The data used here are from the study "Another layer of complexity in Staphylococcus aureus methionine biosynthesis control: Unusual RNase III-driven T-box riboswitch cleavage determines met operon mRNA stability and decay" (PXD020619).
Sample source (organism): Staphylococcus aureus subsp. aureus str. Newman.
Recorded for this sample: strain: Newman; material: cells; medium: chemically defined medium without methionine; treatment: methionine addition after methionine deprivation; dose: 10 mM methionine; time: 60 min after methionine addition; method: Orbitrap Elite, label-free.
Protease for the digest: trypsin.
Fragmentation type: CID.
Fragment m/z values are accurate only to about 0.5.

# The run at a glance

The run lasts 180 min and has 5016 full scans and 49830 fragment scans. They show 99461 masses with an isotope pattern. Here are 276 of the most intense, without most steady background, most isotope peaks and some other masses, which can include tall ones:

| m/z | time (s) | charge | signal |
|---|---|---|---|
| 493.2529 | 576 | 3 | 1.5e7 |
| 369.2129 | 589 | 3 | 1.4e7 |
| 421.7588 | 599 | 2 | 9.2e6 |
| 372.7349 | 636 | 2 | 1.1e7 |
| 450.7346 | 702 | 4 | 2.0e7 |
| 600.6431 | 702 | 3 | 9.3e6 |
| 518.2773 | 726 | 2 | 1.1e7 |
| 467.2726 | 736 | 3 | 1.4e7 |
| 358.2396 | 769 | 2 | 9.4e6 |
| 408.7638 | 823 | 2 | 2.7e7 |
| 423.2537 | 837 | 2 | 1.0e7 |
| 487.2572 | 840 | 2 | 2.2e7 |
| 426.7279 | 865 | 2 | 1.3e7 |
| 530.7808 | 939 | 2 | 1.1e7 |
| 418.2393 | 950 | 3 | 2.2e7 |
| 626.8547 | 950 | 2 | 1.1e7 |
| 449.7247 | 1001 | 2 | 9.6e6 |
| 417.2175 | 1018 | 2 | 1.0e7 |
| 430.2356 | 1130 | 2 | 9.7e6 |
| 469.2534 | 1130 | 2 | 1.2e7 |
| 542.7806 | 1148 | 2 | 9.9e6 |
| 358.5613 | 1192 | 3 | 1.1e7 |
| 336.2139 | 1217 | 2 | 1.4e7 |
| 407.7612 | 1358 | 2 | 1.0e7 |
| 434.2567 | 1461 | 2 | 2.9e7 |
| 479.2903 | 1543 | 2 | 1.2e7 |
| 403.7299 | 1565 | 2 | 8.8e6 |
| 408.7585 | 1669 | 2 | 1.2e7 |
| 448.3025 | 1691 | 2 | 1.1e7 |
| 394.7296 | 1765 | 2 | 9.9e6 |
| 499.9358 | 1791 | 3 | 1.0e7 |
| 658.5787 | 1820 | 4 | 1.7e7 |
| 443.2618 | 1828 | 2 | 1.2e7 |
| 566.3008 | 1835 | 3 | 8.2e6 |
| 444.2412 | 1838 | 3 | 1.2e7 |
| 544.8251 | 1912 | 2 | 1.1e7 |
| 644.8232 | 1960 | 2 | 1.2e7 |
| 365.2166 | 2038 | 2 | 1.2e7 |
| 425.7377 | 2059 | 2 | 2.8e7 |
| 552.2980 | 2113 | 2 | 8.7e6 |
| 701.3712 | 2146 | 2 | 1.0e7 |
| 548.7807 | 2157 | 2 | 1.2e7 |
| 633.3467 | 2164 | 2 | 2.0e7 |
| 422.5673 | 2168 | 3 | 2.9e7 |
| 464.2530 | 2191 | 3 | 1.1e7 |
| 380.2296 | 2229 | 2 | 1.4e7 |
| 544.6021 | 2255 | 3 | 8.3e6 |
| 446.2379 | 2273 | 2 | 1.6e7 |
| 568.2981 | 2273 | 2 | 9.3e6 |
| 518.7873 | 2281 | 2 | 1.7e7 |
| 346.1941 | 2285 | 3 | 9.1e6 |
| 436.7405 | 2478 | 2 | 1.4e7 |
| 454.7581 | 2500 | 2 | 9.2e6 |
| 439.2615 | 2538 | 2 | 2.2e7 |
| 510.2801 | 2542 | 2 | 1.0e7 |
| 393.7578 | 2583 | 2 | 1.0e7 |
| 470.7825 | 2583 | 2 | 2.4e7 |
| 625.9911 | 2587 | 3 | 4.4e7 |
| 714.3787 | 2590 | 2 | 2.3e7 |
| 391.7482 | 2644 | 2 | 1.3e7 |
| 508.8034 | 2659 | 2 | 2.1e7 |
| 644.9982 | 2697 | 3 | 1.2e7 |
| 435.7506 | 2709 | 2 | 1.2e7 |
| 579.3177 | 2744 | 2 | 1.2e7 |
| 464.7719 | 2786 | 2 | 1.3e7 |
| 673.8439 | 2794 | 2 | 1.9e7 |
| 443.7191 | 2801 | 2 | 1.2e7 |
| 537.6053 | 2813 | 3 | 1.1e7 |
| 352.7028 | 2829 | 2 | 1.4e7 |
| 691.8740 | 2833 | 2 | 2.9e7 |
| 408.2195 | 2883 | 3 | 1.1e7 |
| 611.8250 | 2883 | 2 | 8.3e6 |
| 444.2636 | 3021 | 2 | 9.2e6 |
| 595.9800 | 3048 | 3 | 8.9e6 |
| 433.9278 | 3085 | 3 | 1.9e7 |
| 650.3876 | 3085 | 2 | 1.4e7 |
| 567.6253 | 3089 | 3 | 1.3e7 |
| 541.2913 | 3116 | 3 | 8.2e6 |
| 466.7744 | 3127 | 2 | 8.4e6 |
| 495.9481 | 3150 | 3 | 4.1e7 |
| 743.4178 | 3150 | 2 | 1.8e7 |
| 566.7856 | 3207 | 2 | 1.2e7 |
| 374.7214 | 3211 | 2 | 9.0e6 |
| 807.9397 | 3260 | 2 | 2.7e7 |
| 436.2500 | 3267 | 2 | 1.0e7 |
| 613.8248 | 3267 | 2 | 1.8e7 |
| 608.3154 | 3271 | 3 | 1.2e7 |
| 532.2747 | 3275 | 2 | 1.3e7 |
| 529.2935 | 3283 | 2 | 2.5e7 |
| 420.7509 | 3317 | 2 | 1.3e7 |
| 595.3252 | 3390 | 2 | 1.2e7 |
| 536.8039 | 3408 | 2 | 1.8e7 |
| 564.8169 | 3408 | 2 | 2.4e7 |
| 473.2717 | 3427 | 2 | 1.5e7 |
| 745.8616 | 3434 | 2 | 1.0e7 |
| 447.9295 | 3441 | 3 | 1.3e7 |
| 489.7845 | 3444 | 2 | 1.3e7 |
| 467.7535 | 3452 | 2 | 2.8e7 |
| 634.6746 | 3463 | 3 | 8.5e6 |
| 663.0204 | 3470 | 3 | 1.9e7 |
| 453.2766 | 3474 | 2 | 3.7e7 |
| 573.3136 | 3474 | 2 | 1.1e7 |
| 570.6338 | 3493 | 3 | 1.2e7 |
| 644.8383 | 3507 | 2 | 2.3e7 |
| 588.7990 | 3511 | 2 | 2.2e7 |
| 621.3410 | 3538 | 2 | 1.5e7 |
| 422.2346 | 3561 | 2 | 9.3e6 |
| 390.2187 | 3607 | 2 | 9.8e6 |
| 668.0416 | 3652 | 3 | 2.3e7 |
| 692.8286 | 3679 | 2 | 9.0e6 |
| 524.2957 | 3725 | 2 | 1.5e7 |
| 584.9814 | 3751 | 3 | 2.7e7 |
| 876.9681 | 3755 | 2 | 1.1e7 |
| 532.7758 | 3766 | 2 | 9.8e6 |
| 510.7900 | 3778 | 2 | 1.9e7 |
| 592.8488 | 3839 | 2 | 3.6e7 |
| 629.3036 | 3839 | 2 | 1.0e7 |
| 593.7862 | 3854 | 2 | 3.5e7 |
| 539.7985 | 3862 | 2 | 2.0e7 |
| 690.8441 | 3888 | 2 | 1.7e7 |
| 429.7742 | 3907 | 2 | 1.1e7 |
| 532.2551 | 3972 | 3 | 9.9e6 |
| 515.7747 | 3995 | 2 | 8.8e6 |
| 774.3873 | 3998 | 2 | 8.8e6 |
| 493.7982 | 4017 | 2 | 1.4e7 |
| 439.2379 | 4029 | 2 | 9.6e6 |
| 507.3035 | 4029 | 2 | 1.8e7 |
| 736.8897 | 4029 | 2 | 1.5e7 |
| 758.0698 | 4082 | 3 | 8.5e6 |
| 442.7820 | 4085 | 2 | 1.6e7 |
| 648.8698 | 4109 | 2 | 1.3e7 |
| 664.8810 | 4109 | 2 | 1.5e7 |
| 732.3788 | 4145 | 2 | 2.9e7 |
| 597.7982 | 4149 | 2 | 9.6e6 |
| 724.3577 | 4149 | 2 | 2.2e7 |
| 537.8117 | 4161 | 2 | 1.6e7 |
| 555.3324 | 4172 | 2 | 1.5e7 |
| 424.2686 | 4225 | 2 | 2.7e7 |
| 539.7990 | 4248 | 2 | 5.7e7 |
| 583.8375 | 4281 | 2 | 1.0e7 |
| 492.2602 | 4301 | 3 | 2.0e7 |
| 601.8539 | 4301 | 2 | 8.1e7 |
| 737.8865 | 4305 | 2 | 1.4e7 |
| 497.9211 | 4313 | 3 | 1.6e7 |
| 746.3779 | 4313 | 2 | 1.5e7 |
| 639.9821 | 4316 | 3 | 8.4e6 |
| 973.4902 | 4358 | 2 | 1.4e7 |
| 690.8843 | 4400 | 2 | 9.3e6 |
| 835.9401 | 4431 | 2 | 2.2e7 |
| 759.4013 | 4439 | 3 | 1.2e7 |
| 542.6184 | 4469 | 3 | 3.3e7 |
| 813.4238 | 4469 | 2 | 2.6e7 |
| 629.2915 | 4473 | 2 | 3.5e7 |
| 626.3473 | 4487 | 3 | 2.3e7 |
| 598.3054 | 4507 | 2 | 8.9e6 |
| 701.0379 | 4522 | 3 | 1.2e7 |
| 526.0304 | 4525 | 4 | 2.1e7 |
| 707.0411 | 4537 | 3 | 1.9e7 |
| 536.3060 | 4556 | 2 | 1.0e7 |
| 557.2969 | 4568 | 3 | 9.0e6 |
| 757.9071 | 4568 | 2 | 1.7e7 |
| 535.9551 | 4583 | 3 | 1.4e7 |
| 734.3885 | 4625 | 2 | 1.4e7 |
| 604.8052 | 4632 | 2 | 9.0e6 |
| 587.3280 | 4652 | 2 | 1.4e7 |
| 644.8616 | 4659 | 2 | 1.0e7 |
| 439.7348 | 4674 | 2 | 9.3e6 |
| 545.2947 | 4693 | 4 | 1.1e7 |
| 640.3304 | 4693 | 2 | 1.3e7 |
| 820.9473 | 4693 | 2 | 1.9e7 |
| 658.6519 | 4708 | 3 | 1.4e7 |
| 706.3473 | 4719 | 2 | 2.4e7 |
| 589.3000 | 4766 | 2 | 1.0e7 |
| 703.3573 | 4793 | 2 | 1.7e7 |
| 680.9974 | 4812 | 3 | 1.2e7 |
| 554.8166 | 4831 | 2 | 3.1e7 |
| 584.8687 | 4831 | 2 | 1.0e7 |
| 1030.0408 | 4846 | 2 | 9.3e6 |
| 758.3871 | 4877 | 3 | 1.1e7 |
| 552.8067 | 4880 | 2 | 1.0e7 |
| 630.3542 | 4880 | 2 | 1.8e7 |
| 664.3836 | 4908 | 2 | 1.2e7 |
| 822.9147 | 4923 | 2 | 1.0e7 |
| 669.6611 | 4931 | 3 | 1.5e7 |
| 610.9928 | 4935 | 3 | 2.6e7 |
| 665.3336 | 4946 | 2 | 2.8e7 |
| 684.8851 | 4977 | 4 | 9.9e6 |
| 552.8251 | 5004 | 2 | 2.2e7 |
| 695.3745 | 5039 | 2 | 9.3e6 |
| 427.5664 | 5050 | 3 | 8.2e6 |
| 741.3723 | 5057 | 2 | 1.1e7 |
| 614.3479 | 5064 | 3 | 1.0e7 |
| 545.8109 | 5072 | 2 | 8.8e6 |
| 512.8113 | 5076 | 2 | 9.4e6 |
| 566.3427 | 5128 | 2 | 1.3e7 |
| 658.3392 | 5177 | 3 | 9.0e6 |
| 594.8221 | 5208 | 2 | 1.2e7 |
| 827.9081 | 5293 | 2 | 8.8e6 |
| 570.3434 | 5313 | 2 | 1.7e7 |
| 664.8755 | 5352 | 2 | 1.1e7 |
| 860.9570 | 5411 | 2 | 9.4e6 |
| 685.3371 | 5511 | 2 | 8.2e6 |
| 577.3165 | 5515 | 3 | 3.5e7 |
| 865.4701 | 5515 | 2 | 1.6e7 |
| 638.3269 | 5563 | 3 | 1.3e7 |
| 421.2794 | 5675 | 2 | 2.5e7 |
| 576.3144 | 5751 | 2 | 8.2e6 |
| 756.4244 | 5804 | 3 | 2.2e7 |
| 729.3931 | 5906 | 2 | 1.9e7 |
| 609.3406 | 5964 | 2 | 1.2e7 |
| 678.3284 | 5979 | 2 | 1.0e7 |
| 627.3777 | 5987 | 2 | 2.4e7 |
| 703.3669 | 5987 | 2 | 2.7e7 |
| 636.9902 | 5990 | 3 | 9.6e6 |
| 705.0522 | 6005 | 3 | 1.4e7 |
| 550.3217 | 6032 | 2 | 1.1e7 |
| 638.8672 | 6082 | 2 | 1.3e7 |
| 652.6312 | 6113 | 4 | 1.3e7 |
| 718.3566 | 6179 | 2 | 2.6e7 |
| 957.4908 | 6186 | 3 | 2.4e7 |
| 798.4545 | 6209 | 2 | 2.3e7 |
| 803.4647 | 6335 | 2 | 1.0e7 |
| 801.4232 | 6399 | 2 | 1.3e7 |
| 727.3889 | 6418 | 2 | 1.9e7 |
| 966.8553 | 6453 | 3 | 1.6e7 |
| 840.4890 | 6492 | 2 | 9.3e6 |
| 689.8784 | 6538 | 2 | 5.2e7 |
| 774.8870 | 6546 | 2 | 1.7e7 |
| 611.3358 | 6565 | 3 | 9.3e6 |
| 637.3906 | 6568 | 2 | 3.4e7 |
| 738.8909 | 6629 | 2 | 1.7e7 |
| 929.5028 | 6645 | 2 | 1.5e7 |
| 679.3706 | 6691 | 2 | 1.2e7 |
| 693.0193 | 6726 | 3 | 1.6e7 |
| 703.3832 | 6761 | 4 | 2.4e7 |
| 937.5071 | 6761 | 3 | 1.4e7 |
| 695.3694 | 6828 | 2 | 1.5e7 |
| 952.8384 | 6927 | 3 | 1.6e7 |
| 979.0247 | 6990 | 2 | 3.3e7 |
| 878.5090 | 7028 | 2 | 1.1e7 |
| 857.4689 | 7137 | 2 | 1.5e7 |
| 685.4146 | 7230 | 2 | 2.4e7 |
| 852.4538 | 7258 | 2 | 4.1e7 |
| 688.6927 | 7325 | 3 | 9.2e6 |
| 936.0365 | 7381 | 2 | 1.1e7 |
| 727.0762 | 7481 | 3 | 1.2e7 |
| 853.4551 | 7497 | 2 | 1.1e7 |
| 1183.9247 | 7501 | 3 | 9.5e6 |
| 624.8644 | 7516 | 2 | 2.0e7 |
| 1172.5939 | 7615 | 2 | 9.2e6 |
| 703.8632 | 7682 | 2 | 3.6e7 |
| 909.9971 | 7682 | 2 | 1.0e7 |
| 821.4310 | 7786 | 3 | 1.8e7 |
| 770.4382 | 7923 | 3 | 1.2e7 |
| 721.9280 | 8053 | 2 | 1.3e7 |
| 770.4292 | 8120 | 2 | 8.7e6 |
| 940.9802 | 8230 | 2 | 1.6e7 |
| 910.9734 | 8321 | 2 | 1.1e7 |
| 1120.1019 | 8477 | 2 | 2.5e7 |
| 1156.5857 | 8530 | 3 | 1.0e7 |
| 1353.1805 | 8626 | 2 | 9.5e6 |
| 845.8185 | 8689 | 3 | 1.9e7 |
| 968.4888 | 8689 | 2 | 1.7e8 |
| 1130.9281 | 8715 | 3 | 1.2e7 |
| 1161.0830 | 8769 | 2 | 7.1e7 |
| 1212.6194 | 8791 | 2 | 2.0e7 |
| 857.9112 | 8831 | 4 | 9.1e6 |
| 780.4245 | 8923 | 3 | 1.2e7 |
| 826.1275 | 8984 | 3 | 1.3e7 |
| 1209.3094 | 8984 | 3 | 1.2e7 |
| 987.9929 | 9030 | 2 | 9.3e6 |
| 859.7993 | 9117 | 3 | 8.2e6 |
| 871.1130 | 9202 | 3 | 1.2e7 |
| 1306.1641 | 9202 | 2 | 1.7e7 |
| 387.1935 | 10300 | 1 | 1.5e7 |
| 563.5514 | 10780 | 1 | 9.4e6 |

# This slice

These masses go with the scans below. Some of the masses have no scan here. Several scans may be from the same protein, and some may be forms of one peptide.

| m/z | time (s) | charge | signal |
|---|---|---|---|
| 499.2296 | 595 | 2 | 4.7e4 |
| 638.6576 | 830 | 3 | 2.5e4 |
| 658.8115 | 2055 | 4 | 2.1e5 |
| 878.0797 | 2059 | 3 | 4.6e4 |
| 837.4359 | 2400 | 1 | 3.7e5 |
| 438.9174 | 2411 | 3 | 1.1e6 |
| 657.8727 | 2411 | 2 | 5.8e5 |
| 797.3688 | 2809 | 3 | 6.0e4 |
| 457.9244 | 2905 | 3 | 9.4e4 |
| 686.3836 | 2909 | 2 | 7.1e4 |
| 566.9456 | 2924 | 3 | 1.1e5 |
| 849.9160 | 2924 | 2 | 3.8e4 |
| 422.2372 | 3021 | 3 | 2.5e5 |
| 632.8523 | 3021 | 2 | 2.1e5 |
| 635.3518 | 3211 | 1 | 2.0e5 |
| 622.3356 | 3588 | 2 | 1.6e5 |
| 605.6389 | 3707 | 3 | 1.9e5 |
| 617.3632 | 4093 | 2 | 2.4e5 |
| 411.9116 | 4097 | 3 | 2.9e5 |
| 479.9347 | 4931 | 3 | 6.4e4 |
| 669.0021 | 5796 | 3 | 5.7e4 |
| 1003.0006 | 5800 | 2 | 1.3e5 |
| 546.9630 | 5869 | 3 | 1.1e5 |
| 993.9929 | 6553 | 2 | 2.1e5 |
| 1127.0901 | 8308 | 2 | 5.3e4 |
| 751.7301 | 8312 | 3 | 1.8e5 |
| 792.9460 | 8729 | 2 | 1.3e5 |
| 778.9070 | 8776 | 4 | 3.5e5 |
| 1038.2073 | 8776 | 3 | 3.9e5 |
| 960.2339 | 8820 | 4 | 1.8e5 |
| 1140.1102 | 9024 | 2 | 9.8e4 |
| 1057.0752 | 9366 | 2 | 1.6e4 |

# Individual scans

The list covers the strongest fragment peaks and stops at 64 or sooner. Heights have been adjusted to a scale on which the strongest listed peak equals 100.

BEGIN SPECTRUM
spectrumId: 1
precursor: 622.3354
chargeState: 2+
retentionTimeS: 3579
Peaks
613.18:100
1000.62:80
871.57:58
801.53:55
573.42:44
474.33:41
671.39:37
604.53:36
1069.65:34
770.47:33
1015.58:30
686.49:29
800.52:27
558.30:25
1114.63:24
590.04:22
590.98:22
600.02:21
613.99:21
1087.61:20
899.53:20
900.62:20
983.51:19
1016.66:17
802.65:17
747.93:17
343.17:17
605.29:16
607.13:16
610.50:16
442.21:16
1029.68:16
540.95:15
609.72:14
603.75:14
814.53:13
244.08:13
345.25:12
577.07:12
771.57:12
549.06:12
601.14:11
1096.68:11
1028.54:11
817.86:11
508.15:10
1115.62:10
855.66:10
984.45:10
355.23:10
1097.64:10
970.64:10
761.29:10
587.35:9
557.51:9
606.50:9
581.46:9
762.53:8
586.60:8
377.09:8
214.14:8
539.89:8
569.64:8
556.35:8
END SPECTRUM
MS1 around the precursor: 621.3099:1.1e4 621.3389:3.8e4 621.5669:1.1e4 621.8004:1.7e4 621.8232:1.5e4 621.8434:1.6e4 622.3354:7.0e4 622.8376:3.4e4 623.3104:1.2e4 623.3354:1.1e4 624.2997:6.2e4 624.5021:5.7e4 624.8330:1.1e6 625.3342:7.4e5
Annotation: y4+ at 474.33; y5+ at 573.42; y6+ at 686.49; y7+ at 814.53; y8+ at 871.57; y9+ at 1000.62; y10+ at 1087.61; b2+ at 244.08; b5+ at 558.30; b6+ at 671.39; b7+ at 770.47; b8+ at 899.53; b9+ at 970.64; b10+ at 1069.65; y5-NH3+ at 556.35; b3-H2O+ at 355.23; y3+ or a3+ at 345.25; p-H2O++ at 613.18; b7+ M+1 at 771.57
Candidate peptides:
#1 [Carbamidomethyl]-VSEGQLVEAVR, 0.85

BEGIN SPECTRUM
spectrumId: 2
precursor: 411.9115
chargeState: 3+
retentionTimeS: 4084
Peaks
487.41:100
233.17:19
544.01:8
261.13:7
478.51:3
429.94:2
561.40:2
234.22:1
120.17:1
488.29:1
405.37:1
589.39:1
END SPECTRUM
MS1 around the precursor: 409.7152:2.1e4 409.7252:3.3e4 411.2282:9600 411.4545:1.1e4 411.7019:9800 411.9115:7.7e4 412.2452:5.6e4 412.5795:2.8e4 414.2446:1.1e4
Annotation: y9++ at 487.41; b2+ at 261.13; b10++ at 544.01; a2+ at 233.17
Candidate peptides:
#1 IFGRMIGAQLK, 0.85

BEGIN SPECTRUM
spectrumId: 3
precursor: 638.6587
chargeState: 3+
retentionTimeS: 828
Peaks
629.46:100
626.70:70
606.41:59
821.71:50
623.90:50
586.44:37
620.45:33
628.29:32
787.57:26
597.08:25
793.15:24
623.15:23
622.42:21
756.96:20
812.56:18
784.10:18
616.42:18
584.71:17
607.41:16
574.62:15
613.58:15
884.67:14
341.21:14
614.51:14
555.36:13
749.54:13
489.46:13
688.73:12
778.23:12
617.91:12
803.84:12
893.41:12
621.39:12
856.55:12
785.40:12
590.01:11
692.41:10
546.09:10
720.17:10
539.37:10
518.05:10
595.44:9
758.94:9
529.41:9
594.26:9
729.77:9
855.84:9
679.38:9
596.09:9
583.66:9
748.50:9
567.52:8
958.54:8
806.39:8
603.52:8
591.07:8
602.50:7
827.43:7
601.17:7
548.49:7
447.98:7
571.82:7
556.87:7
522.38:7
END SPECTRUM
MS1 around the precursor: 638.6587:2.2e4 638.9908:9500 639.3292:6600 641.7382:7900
Annotation: no assignments
Candidate peptides: unidentified

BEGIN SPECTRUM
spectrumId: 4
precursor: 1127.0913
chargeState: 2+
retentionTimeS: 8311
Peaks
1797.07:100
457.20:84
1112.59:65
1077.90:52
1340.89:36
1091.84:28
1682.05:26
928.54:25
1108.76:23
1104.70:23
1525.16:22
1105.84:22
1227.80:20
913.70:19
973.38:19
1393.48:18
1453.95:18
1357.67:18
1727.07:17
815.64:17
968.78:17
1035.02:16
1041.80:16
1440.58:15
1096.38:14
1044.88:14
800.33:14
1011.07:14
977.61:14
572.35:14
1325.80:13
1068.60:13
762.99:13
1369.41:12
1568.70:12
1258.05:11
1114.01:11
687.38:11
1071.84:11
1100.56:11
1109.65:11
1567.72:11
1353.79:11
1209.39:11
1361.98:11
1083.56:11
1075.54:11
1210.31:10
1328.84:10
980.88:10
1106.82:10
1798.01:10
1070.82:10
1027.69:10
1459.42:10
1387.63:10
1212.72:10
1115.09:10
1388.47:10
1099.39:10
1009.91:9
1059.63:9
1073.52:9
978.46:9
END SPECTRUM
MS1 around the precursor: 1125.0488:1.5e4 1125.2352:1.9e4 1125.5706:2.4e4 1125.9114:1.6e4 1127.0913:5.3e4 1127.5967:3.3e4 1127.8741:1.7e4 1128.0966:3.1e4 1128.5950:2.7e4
Annotation: y4+ at 457.20; y5+ at 572.35; y6+ at 687.38; y7+ at 815.64; y8+ at 928.54; y9+ at 1041.80; y10+ at 1112.59; y11+ at 1227.80; y12+ at 1340.89; y13+ at 1453.95; y14+ at 1525.16; y14++ at 762.99; y16+ at 1727.07; y18++ at 977.61; y20++ at 1070.82; b8+ at 800.33; b9+ at 913.70; b12+ at 1212.72; b13+ at 1325.80; b16+ at 1682.05; b17+ at 1797.07; b17+ M+1 at 1798.01
Candidate peptides:
#1 IADQVSDAILDAILKDDPNAR, 0.99

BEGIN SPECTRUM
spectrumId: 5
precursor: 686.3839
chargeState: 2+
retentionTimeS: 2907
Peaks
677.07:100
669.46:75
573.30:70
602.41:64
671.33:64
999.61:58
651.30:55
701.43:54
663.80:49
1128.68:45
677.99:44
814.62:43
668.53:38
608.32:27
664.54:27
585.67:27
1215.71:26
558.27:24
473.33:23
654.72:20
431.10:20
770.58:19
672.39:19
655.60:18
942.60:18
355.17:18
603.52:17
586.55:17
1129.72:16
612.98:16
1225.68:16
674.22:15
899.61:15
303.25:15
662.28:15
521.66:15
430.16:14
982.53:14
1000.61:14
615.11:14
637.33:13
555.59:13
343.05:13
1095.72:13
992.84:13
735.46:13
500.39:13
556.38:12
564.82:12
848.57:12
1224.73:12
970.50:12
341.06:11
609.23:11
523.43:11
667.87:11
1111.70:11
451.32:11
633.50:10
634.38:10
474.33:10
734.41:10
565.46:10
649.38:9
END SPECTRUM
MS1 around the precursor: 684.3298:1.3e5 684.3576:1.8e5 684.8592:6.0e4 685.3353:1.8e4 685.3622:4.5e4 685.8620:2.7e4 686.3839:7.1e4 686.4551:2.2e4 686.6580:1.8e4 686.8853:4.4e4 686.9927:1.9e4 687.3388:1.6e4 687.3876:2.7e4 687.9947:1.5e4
Relative to scan 1, the neutral mass is about 128.10 Da heavier. The peaks in common include scan 1's b5+, b6+, b8+ and b9+. Shifted by that mass: that scan's y4+ to 602.41 (y5+ here), y5+ to 701.43 (y6+ here), y6+ to 814.62 (y7+ here), y7+ to 942.60 (y8+ here), y8+ to 999.61 (y9+ here).
Annotation: y2+ at 303.25; y4+ at 473.33; y5+ at 602.41; y6+ at 701.43; y7+ at 814.62; y8+ at 942.60; y9+ at 999.61; y9++ at 500.39; y10+ at 1128.68; y10++ at 564.82; y11+ at 1215.71; y11++ at 608.32; b4+ at 430.16; b5+ at 558.27; b6+ at 671.33; b8+ at 899.61; b9+ at 970.50; b11+ at 1225.68; b3-H2O+ at 355.17; p-H2O++ at 677.07; y4+ M+1 at 474.33; y5+ M+1 at 603.52; b6+ M+1 at 672.39; y9+ M+1 at 1000.61; y10+ M+1 at 1129.72
Candidate peptides:
#1 [Carbamidomethyl]-VSEGQLVEAVRK, 0.90

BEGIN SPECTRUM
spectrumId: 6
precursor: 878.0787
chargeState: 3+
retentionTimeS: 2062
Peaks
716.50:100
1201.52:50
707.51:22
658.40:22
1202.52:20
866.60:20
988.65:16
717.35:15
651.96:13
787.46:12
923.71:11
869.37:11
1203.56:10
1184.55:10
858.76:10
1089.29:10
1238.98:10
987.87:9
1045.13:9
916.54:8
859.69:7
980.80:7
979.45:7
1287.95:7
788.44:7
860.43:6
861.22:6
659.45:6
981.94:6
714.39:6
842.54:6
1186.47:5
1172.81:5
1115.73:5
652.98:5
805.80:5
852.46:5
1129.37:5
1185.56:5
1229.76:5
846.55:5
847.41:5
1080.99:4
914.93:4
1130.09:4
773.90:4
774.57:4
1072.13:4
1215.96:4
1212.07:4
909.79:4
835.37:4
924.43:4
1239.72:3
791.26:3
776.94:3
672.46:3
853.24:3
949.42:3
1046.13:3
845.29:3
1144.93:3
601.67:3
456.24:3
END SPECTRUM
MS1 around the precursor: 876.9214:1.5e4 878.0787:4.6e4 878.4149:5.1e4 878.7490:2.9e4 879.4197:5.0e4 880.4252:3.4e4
Annotation: y6+ at 658.40; y7+ at 787.46; y8+ at 916.54; y11++ at 651.96; y12++ at 716.50; y13++ at 773.90; y14++ at 842.54; y18++ at 1089.29; y21++ at 1238.98; b4+ at 456.24; b6+ at 672.46; b7+ at 835.37; b8+ at 949.42; b10+ at 1201.52; b14++ at 858.76; b15++ at 923.71; b16++ at 987.87; y12-H2O++ at 707.51; b10-NH3+ at 1184.55; y6+ M+1 at 659.45; y7+ M+1 at 788.44; b10-NH3+ M+1 at 1185.56; b10+ M+1 at 1202.52
Candidate peptides:
#1 RAVESEYNHDERTEEEPSVLSR, 0.99

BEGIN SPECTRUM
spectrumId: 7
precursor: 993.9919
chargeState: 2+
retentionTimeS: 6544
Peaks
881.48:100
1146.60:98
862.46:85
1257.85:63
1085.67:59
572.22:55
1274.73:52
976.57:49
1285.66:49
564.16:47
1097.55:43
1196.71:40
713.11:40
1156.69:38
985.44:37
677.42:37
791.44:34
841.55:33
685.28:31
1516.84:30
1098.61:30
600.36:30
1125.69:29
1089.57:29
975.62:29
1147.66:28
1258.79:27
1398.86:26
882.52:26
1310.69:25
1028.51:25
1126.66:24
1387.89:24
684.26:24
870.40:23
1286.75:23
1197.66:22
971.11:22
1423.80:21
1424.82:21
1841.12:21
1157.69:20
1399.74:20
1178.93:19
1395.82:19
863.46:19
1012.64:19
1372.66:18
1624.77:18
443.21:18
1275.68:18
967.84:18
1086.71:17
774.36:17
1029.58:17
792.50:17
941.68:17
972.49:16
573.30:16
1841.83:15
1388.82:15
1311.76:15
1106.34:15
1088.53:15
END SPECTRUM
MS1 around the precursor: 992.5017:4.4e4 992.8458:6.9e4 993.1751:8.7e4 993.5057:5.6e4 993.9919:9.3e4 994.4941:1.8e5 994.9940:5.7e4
Annotation: y5+ at 564.16; y6+ at 677.42; y7+ at 791.44; y8+ at 862.46; y9+ at 975.62; y10+ at 1089.57; y11+ at 1146.60; y12+ at 1274.73; y13+ at 1387.89; y14+ at 1516.84; b5+ at 600.36; b7+ at 841.55; b9+ at 1012.64; b10+ at 1125.69; b11+ at 1196.71; b12+ at 1310.69; b13+ at 1423.80; b15+ at 1624.77; y7-NH3+ at 774.36; b8-NH3+ at 881.48; a4+ at 443.21; a13+ at 1395.82; p-H2O++ at 985.44; y7+ M+1 at 792.50; y8+ M+1 at 863.46; b8-NH3+ M+1 at 882.52; b10+ M+1 at 1126.66; y11+ M+1 at 1147.66; b11+ M+1 at 1197.66; y12+ M+1 at 1275.68; b12+ M+1 at 1311.76; y13+ M+1 at 1388.82; b13+ M+1 at 1424.82
Candidate peptides:
#1 M[Oxidation]IVE[Dehydrated]EIQGNIANLSNSEK, 0.75
#2 M[Oxidation]IVEE[Dehydrated]IQGNIANLSNSEK, 0.15
Positional isomers that this scan does not fully resolve.

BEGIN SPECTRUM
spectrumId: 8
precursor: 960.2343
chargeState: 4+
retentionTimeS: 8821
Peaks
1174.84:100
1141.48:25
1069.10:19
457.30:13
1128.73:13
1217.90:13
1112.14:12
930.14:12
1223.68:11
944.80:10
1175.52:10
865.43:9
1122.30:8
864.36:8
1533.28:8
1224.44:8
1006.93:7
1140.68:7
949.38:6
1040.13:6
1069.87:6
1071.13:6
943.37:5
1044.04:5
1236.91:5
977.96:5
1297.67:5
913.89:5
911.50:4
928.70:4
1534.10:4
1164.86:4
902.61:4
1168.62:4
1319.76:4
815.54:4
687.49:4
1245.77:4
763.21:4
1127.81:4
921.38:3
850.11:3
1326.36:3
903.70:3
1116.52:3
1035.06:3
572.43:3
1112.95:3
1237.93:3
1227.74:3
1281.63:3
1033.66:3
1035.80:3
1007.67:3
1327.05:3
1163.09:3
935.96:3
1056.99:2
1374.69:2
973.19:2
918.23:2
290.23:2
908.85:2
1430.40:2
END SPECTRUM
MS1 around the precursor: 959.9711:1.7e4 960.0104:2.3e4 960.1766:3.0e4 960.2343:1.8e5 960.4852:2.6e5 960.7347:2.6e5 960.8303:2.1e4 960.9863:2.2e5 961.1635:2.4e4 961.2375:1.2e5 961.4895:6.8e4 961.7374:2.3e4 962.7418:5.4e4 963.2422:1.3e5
Annotation: y4+ at 457.30; y5+ at 572.43; y6+ at 687.49; y7+ at 815.54; y16++ at 864.36; y19++ at 1035.06; y25+++ at 930.14; b8+ at 865.43; b15++ at 850.11; b18++ at 1006.93; y8-NH3+ at 911.50
Candidate peptides:
#1 LFTSESVTEGH[Carbamidomethyl]PDKIADQVSDAILDAILKDDPNAR, 0.35
#2 [Carbamidomethyl]-LFTSESVTEGHPDKIADQVSDAILDAILKDDPNAR, 0.20
#3 LFTSESVTE[Carbamidomethyl]GHPDKIADQVSDAILDAILKDDPNAR, 0.05
#4 LFTSESVTEGHPDK[Carbamidomethyl]IADQVSDAILDAILKDDPNAR, 0.05
Positional isomers that this scan does not fully resolve.

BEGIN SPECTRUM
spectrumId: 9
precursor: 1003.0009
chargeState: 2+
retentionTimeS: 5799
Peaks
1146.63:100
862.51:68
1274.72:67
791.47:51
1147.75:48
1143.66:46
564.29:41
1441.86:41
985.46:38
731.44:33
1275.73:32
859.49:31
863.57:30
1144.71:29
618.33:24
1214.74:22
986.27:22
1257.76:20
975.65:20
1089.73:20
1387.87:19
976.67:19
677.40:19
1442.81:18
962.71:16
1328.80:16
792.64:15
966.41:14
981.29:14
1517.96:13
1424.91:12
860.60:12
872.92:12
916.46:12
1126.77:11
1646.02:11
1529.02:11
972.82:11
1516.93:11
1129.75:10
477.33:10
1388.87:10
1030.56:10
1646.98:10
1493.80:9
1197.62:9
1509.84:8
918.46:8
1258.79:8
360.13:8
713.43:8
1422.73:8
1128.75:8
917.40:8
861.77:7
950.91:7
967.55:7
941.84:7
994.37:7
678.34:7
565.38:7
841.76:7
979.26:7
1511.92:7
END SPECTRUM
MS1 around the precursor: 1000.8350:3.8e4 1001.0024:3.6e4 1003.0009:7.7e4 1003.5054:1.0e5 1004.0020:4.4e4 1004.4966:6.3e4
Annotation: y4+ at 477.33; y5+ at 564.29; y6+ at 677.40; y7+ at 791.47; y8+ at 862.51; y9+ at 975.65; y10+ at 1089.73; y11+ at 1146.63; y12+ at 1274.72; y13+ at 1387.87; y14+ at 1516.93; y15+ at 1646.02; y16++ at 872.92; b3+ at 360.13; b5+ at 618.33; b6+ at 731.44; b7+ at 859.49; b8+ at 916.46; b9+ at 1030.56; b10+ at 1143.66; b11+ at 1214.74; b12+ at 1328.80; b13+ at 1441.86; y11-H2O+ at 1128.75; y12-NH3+ at 1257.76; b6-H2O+ at 713.43; b11-NH3+ at 1197.62; b14-NH3+ at 1511.92; y5+ M+1 at 565.38; y6+ M+1 at 678.34; y7+ M+1 at 792.64; b7+ M+1 at 860.60; y8+ M+1 at 863.57; b8+ M+1 at 917.40; b10+ M+1 at 1144.71; y11+ M+1 at 1147.75; y12-NH3+ M+1 at 1258.79; y12+ M+1 at 1275.73; y13+ M+1 at 1388.87; b13+ M+1 at 1442.81; y15+ M+1 at 1646.98
Candidate peptides:
#1 M[Oxidation]IVEEIQGNIANLSNSEK, 0.99

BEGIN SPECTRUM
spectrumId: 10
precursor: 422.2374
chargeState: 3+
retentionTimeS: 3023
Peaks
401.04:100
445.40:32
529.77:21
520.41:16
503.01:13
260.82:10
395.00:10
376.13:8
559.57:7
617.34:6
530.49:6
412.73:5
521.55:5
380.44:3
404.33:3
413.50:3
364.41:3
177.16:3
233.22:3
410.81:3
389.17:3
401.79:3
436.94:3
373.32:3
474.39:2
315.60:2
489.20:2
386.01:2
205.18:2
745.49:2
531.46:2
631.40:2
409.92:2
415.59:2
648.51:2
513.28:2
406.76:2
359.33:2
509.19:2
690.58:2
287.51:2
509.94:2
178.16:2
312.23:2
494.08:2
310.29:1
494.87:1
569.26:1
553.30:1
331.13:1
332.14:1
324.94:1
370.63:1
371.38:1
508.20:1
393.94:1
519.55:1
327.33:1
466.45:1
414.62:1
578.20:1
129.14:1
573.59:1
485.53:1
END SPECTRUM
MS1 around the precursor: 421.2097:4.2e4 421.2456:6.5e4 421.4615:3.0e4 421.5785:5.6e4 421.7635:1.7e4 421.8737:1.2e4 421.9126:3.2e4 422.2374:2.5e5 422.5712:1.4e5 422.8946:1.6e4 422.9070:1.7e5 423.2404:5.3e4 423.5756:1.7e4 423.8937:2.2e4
Annotation: y4+ at 520.41; y4++ at 260.82; y7++ at 445.40; y8++ at 503.01; b3+ at 376.13; b4+ at 489.20; b5+ at 617.34; b6+ at 745.49; a2+ at 233.22; y4+ M+1 at 521.55
Candidate peptides:
#1 M[Oxidation]LDLKQPIYK, 0.99

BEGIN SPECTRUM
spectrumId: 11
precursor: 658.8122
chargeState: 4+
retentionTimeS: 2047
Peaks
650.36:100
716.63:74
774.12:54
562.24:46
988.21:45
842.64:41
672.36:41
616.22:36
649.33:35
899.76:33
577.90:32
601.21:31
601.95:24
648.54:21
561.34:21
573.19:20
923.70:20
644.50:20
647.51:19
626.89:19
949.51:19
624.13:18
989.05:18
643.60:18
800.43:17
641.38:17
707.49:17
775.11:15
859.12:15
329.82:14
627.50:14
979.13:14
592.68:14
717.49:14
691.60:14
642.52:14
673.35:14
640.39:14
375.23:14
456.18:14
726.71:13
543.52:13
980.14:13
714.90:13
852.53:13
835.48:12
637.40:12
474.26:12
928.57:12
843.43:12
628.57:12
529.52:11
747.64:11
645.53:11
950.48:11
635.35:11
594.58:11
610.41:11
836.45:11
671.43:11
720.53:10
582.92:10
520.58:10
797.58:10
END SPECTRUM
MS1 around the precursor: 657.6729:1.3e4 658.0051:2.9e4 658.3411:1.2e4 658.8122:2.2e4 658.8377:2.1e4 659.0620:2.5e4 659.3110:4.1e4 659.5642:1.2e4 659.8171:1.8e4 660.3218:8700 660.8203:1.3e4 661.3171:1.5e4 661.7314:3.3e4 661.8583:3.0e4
Same neutral mass as scan 6, in a different charge state and at about the same time. Shared peaks include that scan's b7+, b8+, b14++, b15++, b16++, y12++, y13++ and y14++.
Annotation: y3+ at 375.23; y4+ at 474.26; y5+ at 561.34; y12++ at 716.63; y13++ at 774.12; y14++ at 842.64; y14+++ at 562.24; y15++ at 899.76; b4+ at 456.18; b6+ at 672.36; b7+ at 835.48; b8+ at 949.51; b10++ at 601.21; b14++ at 859.12; b15++ at 923.70; b15+++ at 616.22; b16++ at 988.21; y6-H2O+ at 640.39; b6+ M+1 at 673.35; b8+ M+1 at 950.48
Candidate peptides:
#1 RAVESEYNHDERTEEEPSVLSR, 0.99

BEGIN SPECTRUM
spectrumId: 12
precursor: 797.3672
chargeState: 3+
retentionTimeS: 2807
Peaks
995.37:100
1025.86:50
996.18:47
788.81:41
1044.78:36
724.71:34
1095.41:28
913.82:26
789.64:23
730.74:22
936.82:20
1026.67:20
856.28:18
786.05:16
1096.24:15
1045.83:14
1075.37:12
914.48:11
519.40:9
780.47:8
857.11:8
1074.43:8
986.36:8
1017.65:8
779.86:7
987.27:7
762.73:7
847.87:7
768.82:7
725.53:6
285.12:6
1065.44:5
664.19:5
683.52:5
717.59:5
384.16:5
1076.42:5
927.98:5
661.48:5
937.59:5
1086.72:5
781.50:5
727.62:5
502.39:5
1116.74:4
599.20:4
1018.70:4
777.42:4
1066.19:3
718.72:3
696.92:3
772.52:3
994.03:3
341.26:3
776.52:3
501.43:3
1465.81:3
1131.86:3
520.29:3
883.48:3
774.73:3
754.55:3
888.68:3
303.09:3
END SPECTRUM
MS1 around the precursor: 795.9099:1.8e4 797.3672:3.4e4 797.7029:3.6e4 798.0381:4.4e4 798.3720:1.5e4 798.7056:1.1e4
Annotation: y4+ at 519.40; y11++ at 727.62; y13++ at 856.28; y14++ at 913.82; y15++ at 995.37; y16++ at 1044.78; y17++ at 1095.41; y17+++ at 730.74; b3+ at 303.09; b9+ at 1065.44; b12+ at 1465.81; b15++ at 936.82; b17++ at 1074.43; b3-H2O+ at 285.12; b4-H2O+ at 384.16; y6-NH3+ or a7+ at 780.47; b13-H2O++ or b13-NH3++ at 788.81; y4+ M+1 at 520.29
Candidate peptides:
#1 SNTVYDQEQERDKYDQFPK, 0.99

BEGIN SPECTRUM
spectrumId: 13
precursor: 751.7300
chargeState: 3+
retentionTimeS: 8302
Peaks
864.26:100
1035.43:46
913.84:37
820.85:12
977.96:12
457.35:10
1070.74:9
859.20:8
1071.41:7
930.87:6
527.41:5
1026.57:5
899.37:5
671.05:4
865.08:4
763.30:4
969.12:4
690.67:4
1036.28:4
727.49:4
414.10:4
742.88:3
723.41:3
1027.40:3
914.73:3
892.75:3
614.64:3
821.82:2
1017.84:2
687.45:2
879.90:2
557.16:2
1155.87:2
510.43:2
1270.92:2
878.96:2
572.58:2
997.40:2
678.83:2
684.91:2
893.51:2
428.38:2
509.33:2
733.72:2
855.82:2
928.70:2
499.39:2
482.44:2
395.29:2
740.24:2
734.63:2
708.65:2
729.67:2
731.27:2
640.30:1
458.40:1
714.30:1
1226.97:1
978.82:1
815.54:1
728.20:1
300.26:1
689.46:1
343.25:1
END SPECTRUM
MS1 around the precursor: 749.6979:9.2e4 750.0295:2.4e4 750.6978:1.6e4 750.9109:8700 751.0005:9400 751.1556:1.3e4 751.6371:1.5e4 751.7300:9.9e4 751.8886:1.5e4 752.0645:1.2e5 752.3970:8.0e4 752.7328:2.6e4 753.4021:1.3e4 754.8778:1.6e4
The same neutral mass as scan 4, at another charge and at about the same time. Shared peaks include scan 4's y4+, y6+, y14++, y18++ and y20++.
Annotation: y4+ at 457.35; y6+ at 687.45; y10++ at 557.16; y12++ at 671.05; y13++ at 727.49; y14++ at 763.30; y15++ at 820.85; y16++ at 864.26; y17++ at 913.84; y18++ at 977.96; y19++ at 1035.43; y19+++ at 690.67; y20++ at 1070.74; b5+ at 527.41; b10+ at 1026.57; b17++ at 899.37; b5-NH3+ at 510.43; y4+ M+1 at 458.40; b10+ M+1 at 1027.40
Candidate peptides:
#1 IADQVSDAILDAILKDDPNAR, 0.99

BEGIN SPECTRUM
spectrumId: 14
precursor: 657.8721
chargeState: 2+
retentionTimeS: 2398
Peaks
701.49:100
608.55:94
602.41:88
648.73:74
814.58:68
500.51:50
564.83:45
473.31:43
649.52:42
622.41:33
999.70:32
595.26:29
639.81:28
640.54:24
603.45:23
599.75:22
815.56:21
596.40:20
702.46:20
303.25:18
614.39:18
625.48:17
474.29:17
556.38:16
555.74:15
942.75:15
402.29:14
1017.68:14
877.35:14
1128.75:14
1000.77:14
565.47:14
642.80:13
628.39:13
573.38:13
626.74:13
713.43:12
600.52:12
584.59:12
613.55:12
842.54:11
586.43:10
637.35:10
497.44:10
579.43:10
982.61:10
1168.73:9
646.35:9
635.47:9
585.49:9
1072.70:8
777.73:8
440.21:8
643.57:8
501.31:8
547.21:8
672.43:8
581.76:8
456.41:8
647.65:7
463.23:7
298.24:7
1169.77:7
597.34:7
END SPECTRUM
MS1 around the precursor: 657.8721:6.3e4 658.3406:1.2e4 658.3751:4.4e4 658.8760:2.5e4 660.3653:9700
Relative to scan 5, the neutral mass is about 57.02 Da lighter. The peaks in common include that scan's y6+, y7+, y8+, y9+, y9++, y10+, y10++ and y11++. Shifted by that mass: scan 5's b5+ to 501.31, b6+ to 614.39, b8+ to 842.54, b11+ to 1168.73.
Annotation: y2+ at 303.25; y3+ at 402.29; y4+ at 473.31; y5+ at 602.41; y6+ at 701.49; y7+ at 814.58; y8+ at 942.75; y9+ at 999.70; y9++ at 500.51; y10+ at 1128.75; y10++ at 564.83; y11++ at 608.55; b5+ at 501.31; b6+ at 614.39; b7+ at 713.43; b8+ at 842.54; b11+ at 1168.73; y4-NH3+ at 456.41; y9-NH3+ at 982.61; b3-H2O+ at 298.24; p-H2O++ at 648.73; y4+ M+1 at 474.29; y5+ M+1 at 603.45; y6+ M+1 at 702.46; y7+ M+1 at 815.56; y9+ M+1 at 1000.77; b11+ M+1 at 1169.77
Candidate peptides:
#1 VSEGQLVEAVRK, 0.99

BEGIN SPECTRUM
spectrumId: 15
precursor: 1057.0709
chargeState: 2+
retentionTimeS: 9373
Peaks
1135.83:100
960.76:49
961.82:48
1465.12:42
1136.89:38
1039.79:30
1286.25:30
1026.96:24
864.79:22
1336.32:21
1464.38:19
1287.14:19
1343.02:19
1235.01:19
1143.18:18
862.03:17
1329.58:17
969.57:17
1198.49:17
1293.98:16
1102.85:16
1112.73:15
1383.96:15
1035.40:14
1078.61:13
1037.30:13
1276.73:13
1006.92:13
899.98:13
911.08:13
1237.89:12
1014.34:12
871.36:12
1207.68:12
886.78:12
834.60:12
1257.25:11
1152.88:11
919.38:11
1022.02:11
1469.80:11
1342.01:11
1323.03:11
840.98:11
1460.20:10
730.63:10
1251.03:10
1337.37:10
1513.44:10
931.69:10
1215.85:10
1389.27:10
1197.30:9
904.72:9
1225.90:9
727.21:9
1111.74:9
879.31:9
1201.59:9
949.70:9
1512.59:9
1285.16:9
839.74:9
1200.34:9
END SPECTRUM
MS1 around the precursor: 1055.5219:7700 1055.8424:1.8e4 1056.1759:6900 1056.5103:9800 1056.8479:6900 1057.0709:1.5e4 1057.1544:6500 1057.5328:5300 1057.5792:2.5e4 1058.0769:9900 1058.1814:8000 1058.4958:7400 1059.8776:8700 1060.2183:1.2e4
Annotation: y8+ at 864.79; y10+ at 1078.61; y11+ at 1135.83; y12+ at 1235.01; b14+ at 1469.80; b9-H2O+ at 960.76; y11+ M+1 at 1136.89
Candidate peptides:
#1 [Gln->pyro-Glu]-QLPVDELTVGDVGYIIASIK, 0.85

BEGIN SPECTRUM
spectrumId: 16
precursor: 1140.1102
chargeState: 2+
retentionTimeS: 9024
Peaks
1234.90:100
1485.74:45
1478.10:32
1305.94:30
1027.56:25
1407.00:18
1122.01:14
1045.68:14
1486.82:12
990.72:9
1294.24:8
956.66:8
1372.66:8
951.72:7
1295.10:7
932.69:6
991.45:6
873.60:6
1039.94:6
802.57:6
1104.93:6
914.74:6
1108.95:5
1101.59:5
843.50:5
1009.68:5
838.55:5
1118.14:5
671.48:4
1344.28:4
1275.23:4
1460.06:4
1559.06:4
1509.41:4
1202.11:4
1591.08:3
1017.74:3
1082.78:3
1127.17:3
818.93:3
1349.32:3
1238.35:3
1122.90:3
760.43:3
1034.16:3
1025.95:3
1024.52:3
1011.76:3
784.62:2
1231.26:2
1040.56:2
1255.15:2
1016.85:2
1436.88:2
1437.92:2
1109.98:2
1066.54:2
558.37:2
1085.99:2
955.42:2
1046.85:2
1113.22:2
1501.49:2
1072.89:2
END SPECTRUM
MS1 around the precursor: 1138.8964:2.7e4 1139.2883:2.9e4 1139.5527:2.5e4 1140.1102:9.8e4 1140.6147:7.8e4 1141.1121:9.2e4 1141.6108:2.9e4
Annotation: y6+ at 838.55; y7+ at 951.72; y10+ at 1234.90; y11+ at 1305.94; y12+ at 1407.00; y13+ at 1478.10; y14+ at 1591.08; b7+ at 802.57; b8+ at 873.60; b10+ at 1045.68; y13-H2O+ at 1460.06; b5-H2O+ at 558.37; b6-H2O+ at 671.48; b7-H2O+ at 784.62; b9-H2O+ at 956.66; b10-H2O+ at 1027.56; b10+ M+1 at 1046.85
Candidate peptides:
#1 EFGIELIATAPSVIYQC[Carbamidomethyl]VLR, 0.90

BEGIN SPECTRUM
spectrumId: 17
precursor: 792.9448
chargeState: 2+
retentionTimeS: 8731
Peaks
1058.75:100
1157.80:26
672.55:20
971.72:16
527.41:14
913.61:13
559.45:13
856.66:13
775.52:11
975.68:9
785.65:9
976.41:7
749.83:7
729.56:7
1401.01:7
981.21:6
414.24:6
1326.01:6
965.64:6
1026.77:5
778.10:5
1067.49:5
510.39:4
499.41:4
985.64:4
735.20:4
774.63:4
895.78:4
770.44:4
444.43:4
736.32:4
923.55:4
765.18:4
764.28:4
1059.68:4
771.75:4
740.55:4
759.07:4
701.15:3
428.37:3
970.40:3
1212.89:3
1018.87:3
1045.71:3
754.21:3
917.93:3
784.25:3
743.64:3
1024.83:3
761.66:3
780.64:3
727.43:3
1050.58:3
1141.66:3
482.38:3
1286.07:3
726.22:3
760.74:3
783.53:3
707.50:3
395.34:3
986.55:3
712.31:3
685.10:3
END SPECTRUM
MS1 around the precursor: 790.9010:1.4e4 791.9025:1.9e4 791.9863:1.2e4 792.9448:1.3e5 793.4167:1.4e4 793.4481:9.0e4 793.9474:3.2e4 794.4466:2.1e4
Relative to scan 4, the neutral mass is about 668.29 Da lighter. The peaks in common include scan 4's b9+ and b12+. Moved by the same mass: that scan's y10+ to 444.43 (y4+ here), y11+ to 559.45 (y5+ here), y12+ to 672.55 (y6+ here), y13+ to 785.65 (y7+ here), y14+ to 856.66 (y8+ here).
Annotation: y4+ at 444.43; y5+ at 559.45; y6+ at 672.55; y7+ at 785.65; y8+ at 856.66; y9+ at 971.72; y10+ at 1058.75; y11+ at 1157.80; y13+ at 1401.01; b4+ at 428.37; b5+ at 527.41; b7+ at 729.56; b9+ at 913.61; b10+ at 1026.77; b11+ at 1141.66; b12+ at 1212.89; b5-NH3+ at 510.39; b8-NH3+ at 783.53; a5+ at 499.41; y10+ M+1 at 1059.68
Candidate peptides:
#1 IADQVSDAILDAILK, 0.99

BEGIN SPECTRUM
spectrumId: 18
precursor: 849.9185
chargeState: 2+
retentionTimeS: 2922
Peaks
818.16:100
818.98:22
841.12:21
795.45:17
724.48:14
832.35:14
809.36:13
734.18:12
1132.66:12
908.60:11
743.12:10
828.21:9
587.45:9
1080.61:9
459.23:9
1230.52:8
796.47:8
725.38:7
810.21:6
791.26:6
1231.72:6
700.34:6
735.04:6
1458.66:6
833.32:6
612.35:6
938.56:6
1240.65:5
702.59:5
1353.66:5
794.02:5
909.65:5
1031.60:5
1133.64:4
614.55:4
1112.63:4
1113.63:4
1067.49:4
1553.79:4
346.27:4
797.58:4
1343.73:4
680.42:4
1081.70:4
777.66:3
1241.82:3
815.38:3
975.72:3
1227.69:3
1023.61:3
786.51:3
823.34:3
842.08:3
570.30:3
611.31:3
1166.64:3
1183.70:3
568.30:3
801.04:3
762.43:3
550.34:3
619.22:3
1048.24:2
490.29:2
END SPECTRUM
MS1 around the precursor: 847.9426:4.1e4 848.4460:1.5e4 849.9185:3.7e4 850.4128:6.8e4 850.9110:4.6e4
Annotation: y3+ at 346.27; y4+ at 459.23; y5+ at 587.45; y6+ at 724.48; y7+ at 795.45; y8+ at 908.60; y9+ at 1023.61; y10+ at 1080.61; y11+ at 1227.69; y13++ at 743.12; b5+ at 619.22; b10+ at 1112.63; b11+ at 1240.65; b12+ at 1353.66; y5-NH3+ at 570.30; y13-H2O++ at 734.18; p-H2O++ at 841.12; y6+ M+1 at 725.38; y7+ M+1 at 796.47; y8+ M+1 at 909.65; y10+ M+1 at 1081.70; b11+ M+1 at 1241.82
Candidate peptides:
#1 TLQEM[Oxidation]GDIAHQLGNR, 0.99

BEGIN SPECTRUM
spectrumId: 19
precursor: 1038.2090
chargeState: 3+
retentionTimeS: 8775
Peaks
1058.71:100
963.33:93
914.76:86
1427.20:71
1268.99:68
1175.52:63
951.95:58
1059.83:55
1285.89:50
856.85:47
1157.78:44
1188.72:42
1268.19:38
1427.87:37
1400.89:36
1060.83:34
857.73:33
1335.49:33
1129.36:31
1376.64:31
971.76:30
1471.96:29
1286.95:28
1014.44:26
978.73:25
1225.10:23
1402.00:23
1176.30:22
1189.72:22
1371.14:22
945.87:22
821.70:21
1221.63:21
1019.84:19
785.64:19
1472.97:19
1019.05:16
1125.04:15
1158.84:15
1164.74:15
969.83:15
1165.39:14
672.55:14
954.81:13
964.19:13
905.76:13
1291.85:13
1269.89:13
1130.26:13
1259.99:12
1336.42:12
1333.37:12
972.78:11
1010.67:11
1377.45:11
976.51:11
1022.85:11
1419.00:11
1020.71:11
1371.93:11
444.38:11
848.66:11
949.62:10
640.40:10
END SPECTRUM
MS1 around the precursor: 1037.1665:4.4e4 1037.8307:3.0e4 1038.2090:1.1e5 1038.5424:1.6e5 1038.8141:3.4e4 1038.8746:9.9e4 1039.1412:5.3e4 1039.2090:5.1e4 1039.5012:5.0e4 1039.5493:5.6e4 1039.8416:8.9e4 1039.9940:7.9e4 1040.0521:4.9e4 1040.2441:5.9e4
Relative to scan 17, this peptide measures about 1527.73 Da heavier. Shared peaks include that scan's y4+, y6+, y7+, y9+, y10+, y11+ and y13+.
Annotation: y4+ at 444.38; y6+ at 672.55; y7+ at 785.64; y9+ at 971.76; y10+ at 1058.71; y11+ at 1157.78; y12+ at 1285.89; y13+ at 1400.89; y14+ at 1471.96; y18++ at 963.33; y21++ at 1125.04; y22++ at 1175.52; y23++ at 1225.10; y24++ at 1268.19; y26++ at 1376.64; b11+ at 1188.72; b15++ at 821.70; b18++ at 978.73; b21++ at 1129.36; b22++ at 1164.74; b25++ at 1335.49; b26++ at 1371.14; y19-H2O++ at 1022.85; b18-H2O++ at 969.83; b17-H2O++ or y17-H2O++ at 905.76; y17++ or b17++ at 914.76; y27+++ or b27+++ at 951.95; y27++ or b27++ at 1427.20; y9+ M+1 at 972.78; y10+ M+1 at 1059.83; y11+ M+1 at 1158.84; b11+ M+1 at 1189.72; y12+ M+1 at 1286.95; y13+ M+1 at 1402.00; y14+ M+1 at 1472.97
Candidate peptides:
#1 LFTSESVTEGHPDKIADQVSDAILDAILK, 0.99

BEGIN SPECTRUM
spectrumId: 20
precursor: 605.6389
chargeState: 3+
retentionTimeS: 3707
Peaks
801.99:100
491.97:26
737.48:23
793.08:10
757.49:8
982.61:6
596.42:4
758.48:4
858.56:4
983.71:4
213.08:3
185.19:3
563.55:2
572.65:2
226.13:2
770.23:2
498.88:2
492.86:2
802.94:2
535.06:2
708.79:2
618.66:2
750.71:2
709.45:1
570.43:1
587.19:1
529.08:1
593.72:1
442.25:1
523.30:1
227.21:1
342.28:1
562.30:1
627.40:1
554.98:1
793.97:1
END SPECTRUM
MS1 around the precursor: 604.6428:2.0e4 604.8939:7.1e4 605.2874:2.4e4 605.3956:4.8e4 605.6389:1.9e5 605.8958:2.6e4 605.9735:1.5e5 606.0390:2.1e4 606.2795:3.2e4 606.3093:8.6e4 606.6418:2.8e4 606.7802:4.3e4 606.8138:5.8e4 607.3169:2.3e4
Annotation: y6+ at 770.23; y9++ at 563.55; y12++ at 737.48; y12+++ at 491.97; y13++ at 801.99; y14++ at 858.56; y14+++ at 572.65; b2+ at 213.08; y13-H2O++ at 793.08; a2+ at 185.19
Candidate peptides:
#1 VIEGYQEIIHNESQR, 0.99

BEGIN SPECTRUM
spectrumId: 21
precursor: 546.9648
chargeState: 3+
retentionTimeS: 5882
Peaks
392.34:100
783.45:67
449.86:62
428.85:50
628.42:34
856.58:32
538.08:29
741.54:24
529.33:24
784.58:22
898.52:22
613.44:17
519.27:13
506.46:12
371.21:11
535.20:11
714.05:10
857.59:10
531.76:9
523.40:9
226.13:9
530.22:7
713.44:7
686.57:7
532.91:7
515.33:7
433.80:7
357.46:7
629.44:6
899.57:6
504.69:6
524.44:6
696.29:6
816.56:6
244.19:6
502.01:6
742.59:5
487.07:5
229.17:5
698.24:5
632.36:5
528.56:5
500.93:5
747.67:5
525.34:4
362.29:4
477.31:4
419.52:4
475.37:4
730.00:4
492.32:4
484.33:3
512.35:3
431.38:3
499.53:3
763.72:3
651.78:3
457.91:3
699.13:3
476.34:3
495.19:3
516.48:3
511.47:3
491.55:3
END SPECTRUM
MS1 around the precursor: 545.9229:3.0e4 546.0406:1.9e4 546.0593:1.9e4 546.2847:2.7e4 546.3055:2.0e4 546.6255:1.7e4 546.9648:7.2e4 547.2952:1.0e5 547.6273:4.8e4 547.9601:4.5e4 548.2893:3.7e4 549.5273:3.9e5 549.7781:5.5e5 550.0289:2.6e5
Annotation: y5+ at 523.40; y6+ at 686.57; y7+ at 783.45; y7++ at 392.34; y8+ at 898.52; y8++ at 449.86; y9++ at 506.46; b2+ at 244.19; b5+ at 515.33; b6+ at 628.42; b7+ at 741.54; b7++ at 371.21; b8+ at 856.58; b8++ at 428.85; b9++ at 477.31; b2-H2O+ at 226.13; b6+ M+1 at 629.44; b7+ M+1 at 742.59; y7+ M+1 at 784.58; b8+ M+1 at 857.59; y8+ M+1 at 899.57
Candidate peptides:
#1 DKTGLLLDPYFAGTK, 0.99

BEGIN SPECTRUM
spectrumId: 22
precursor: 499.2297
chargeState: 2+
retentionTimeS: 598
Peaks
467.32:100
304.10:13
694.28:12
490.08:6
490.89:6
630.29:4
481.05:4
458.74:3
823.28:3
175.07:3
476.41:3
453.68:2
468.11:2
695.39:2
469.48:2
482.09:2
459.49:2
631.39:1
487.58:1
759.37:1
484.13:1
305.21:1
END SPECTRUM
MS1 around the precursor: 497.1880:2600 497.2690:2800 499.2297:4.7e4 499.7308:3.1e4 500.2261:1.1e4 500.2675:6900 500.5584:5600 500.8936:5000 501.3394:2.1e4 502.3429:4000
Annotation: y1+ at 175.07; y2+ or b2+ at 304.10; y5+ or b5+ at 694.28; p-H2O++ at 490.08
Candidate peptides:
#1 RM[Oxidation]NFEER, 0.95

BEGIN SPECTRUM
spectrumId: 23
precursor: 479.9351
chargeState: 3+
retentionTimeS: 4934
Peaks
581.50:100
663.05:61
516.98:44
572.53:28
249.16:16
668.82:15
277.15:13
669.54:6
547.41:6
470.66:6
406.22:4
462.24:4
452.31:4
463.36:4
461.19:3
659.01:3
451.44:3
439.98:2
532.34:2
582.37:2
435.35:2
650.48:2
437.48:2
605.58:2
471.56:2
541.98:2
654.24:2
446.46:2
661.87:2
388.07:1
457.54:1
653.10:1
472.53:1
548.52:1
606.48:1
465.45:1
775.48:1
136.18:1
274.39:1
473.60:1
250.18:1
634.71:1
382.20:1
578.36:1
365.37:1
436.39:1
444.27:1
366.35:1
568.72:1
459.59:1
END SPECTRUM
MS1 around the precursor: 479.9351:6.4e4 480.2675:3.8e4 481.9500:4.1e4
Annotation: y4+ at 547.41; y8++ at 516.98; y9++ at 581.50; y10++ at 663.05; b2+ at 277.15; b3+ at 406.22; y9-H2O++ at 572.53; a2+ at 249.16; y4+ M+1 at 548.52
Candidate peptides:
#1 IYEPFLQPFRK, 0.99

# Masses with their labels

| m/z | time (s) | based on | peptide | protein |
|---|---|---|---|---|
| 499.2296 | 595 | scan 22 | RM[Oxidation]NFEER | Uncharacterized protein (A0A0H3KFQ4) |
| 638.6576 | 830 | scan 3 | no label | - |
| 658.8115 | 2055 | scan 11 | RAVESEYNHDERTEEEPSVLSR | Uncharacterized protein (A0A0H3KFQ4) |
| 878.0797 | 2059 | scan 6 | RAVESEYNHDERTEEEPSVLSR | Uncharacterized protein (A0A0H3KFQ4) |
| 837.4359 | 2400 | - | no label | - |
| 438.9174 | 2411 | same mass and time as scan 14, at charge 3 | VSEGQLVEAVRK | metK |
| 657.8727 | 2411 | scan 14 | VSEGQLVEAVRK | metK |
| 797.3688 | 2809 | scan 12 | SNTVYDQEQERDKYDQFPK | Uncharacterized protein (A0A0H3KFQ4) |
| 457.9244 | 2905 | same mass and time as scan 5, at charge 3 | [Carbamidomethyl]-VSEGQLVEAVRK | metK |
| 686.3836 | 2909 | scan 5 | [Carbamidomethyl]-VSEGQLVEAVRK | metK |
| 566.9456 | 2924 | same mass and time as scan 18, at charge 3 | TLQEM[Oxidation]GDIAHQLGNR | ureE |
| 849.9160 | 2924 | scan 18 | TLQEM[Oxidation]GDIAHQLGNR | ureE |
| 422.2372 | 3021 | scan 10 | M[Oxidation]LDLKQPIYK | metK |
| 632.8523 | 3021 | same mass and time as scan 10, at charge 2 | M[Oxidation]LDLKQPIYK | metK |
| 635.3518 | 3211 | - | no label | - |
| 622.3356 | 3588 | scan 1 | [Carbamidomethyl]-VSEGQLVEAVR | metK |
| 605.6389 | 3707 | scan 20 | VIEGYQEIIHNESQR | tmk |
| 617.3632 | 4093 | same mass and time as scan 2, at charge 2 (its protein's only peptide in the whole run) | IFGRMIGAQLK | Phage portal protein (A0A0H3KHQ3) (rests on one peptide) |
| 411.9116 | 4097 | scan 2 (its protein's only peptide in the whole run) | IFGRMIGAQLK | Phage portal protein (A0A0H3KHQ3) (rests on one peptide) |
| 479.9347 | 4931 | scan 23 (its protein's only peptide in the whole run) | IYEPFLQPFRK | Uncharacterized protein (A0A0H3KCB8) (rests on one peptide) |
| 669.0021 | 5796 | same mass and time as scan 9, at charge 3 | M[Oxidation]IVEEIQGNIANLSNSEK | ureE |
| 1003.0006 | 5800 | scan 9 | M[Oxidation]IVEEIQGNIANLSNSEK | ureE |
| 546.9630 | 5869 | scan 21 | DKTGLLLDPYFAGTK | glpK |
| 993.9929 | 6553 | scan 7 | M[Oxidation]IVE[Dehydrated]EIQGNIANLSNSEK (site uncertain) | ureE |
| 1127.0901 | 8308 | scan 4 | IADQVSDAILDAILKDDPNAR | metK |
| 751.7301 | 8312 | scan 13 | IADQVSDAILDAILKDDPNAR | metK |
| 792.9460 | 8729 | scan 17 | IADQVSDAILDAILK | metK |
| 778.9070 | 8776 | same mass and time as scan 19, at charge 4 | LFTSESVTEGHPDKIADQVSDAILDAILK | metK |
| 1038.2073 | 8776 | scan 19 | LFTSESVTEGHPDKIADQVSDAILDAILK | metK |
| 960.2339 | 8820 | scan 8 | LFTSESVTEGH[Carbamidomethyl]PDKIADQVSDAILDAILKDDPNAR (only a guess) | metK, if the peptide is right |
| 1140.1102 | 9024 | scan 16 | EFGIELIATAPSVIYQC[Carbamidomethyl]VLR | lepA |
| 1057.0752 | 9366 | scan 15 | [Gln->pyro-Glu]-QLPVDELTVGDVGYIIASIK | lepA |

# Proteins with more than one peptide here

- Scans 1, 4, 5, 10, 13, 14, 17 and 19: 6 peptides of S-adenosylmethionine synthase (metK, A6QHX0). These scans cover residues 7-41, 334-345 and 357-366 of its 397 residues. Scan 8 may belong here too.
- Scans 6, 11, 12 and 22: 3 peptides of Uncharacterized protein (NWMN_0969, A0A0H3KFQ4). These scans cover residues 198-238 and 309-315 of its 339 residues.
- Scans 7, 9 and 18: 2 peptides of Urease accessory protein UreE (ureE, A6QJD1). These scans cover residues 1-18 and 87-101 of its 150 residues.
- Scans 15 and 16: 2 peptides of Elongation factor 4 (lepA, A6QHC7). These scans cover residues 253-272 and 367-386 of its 607 residues.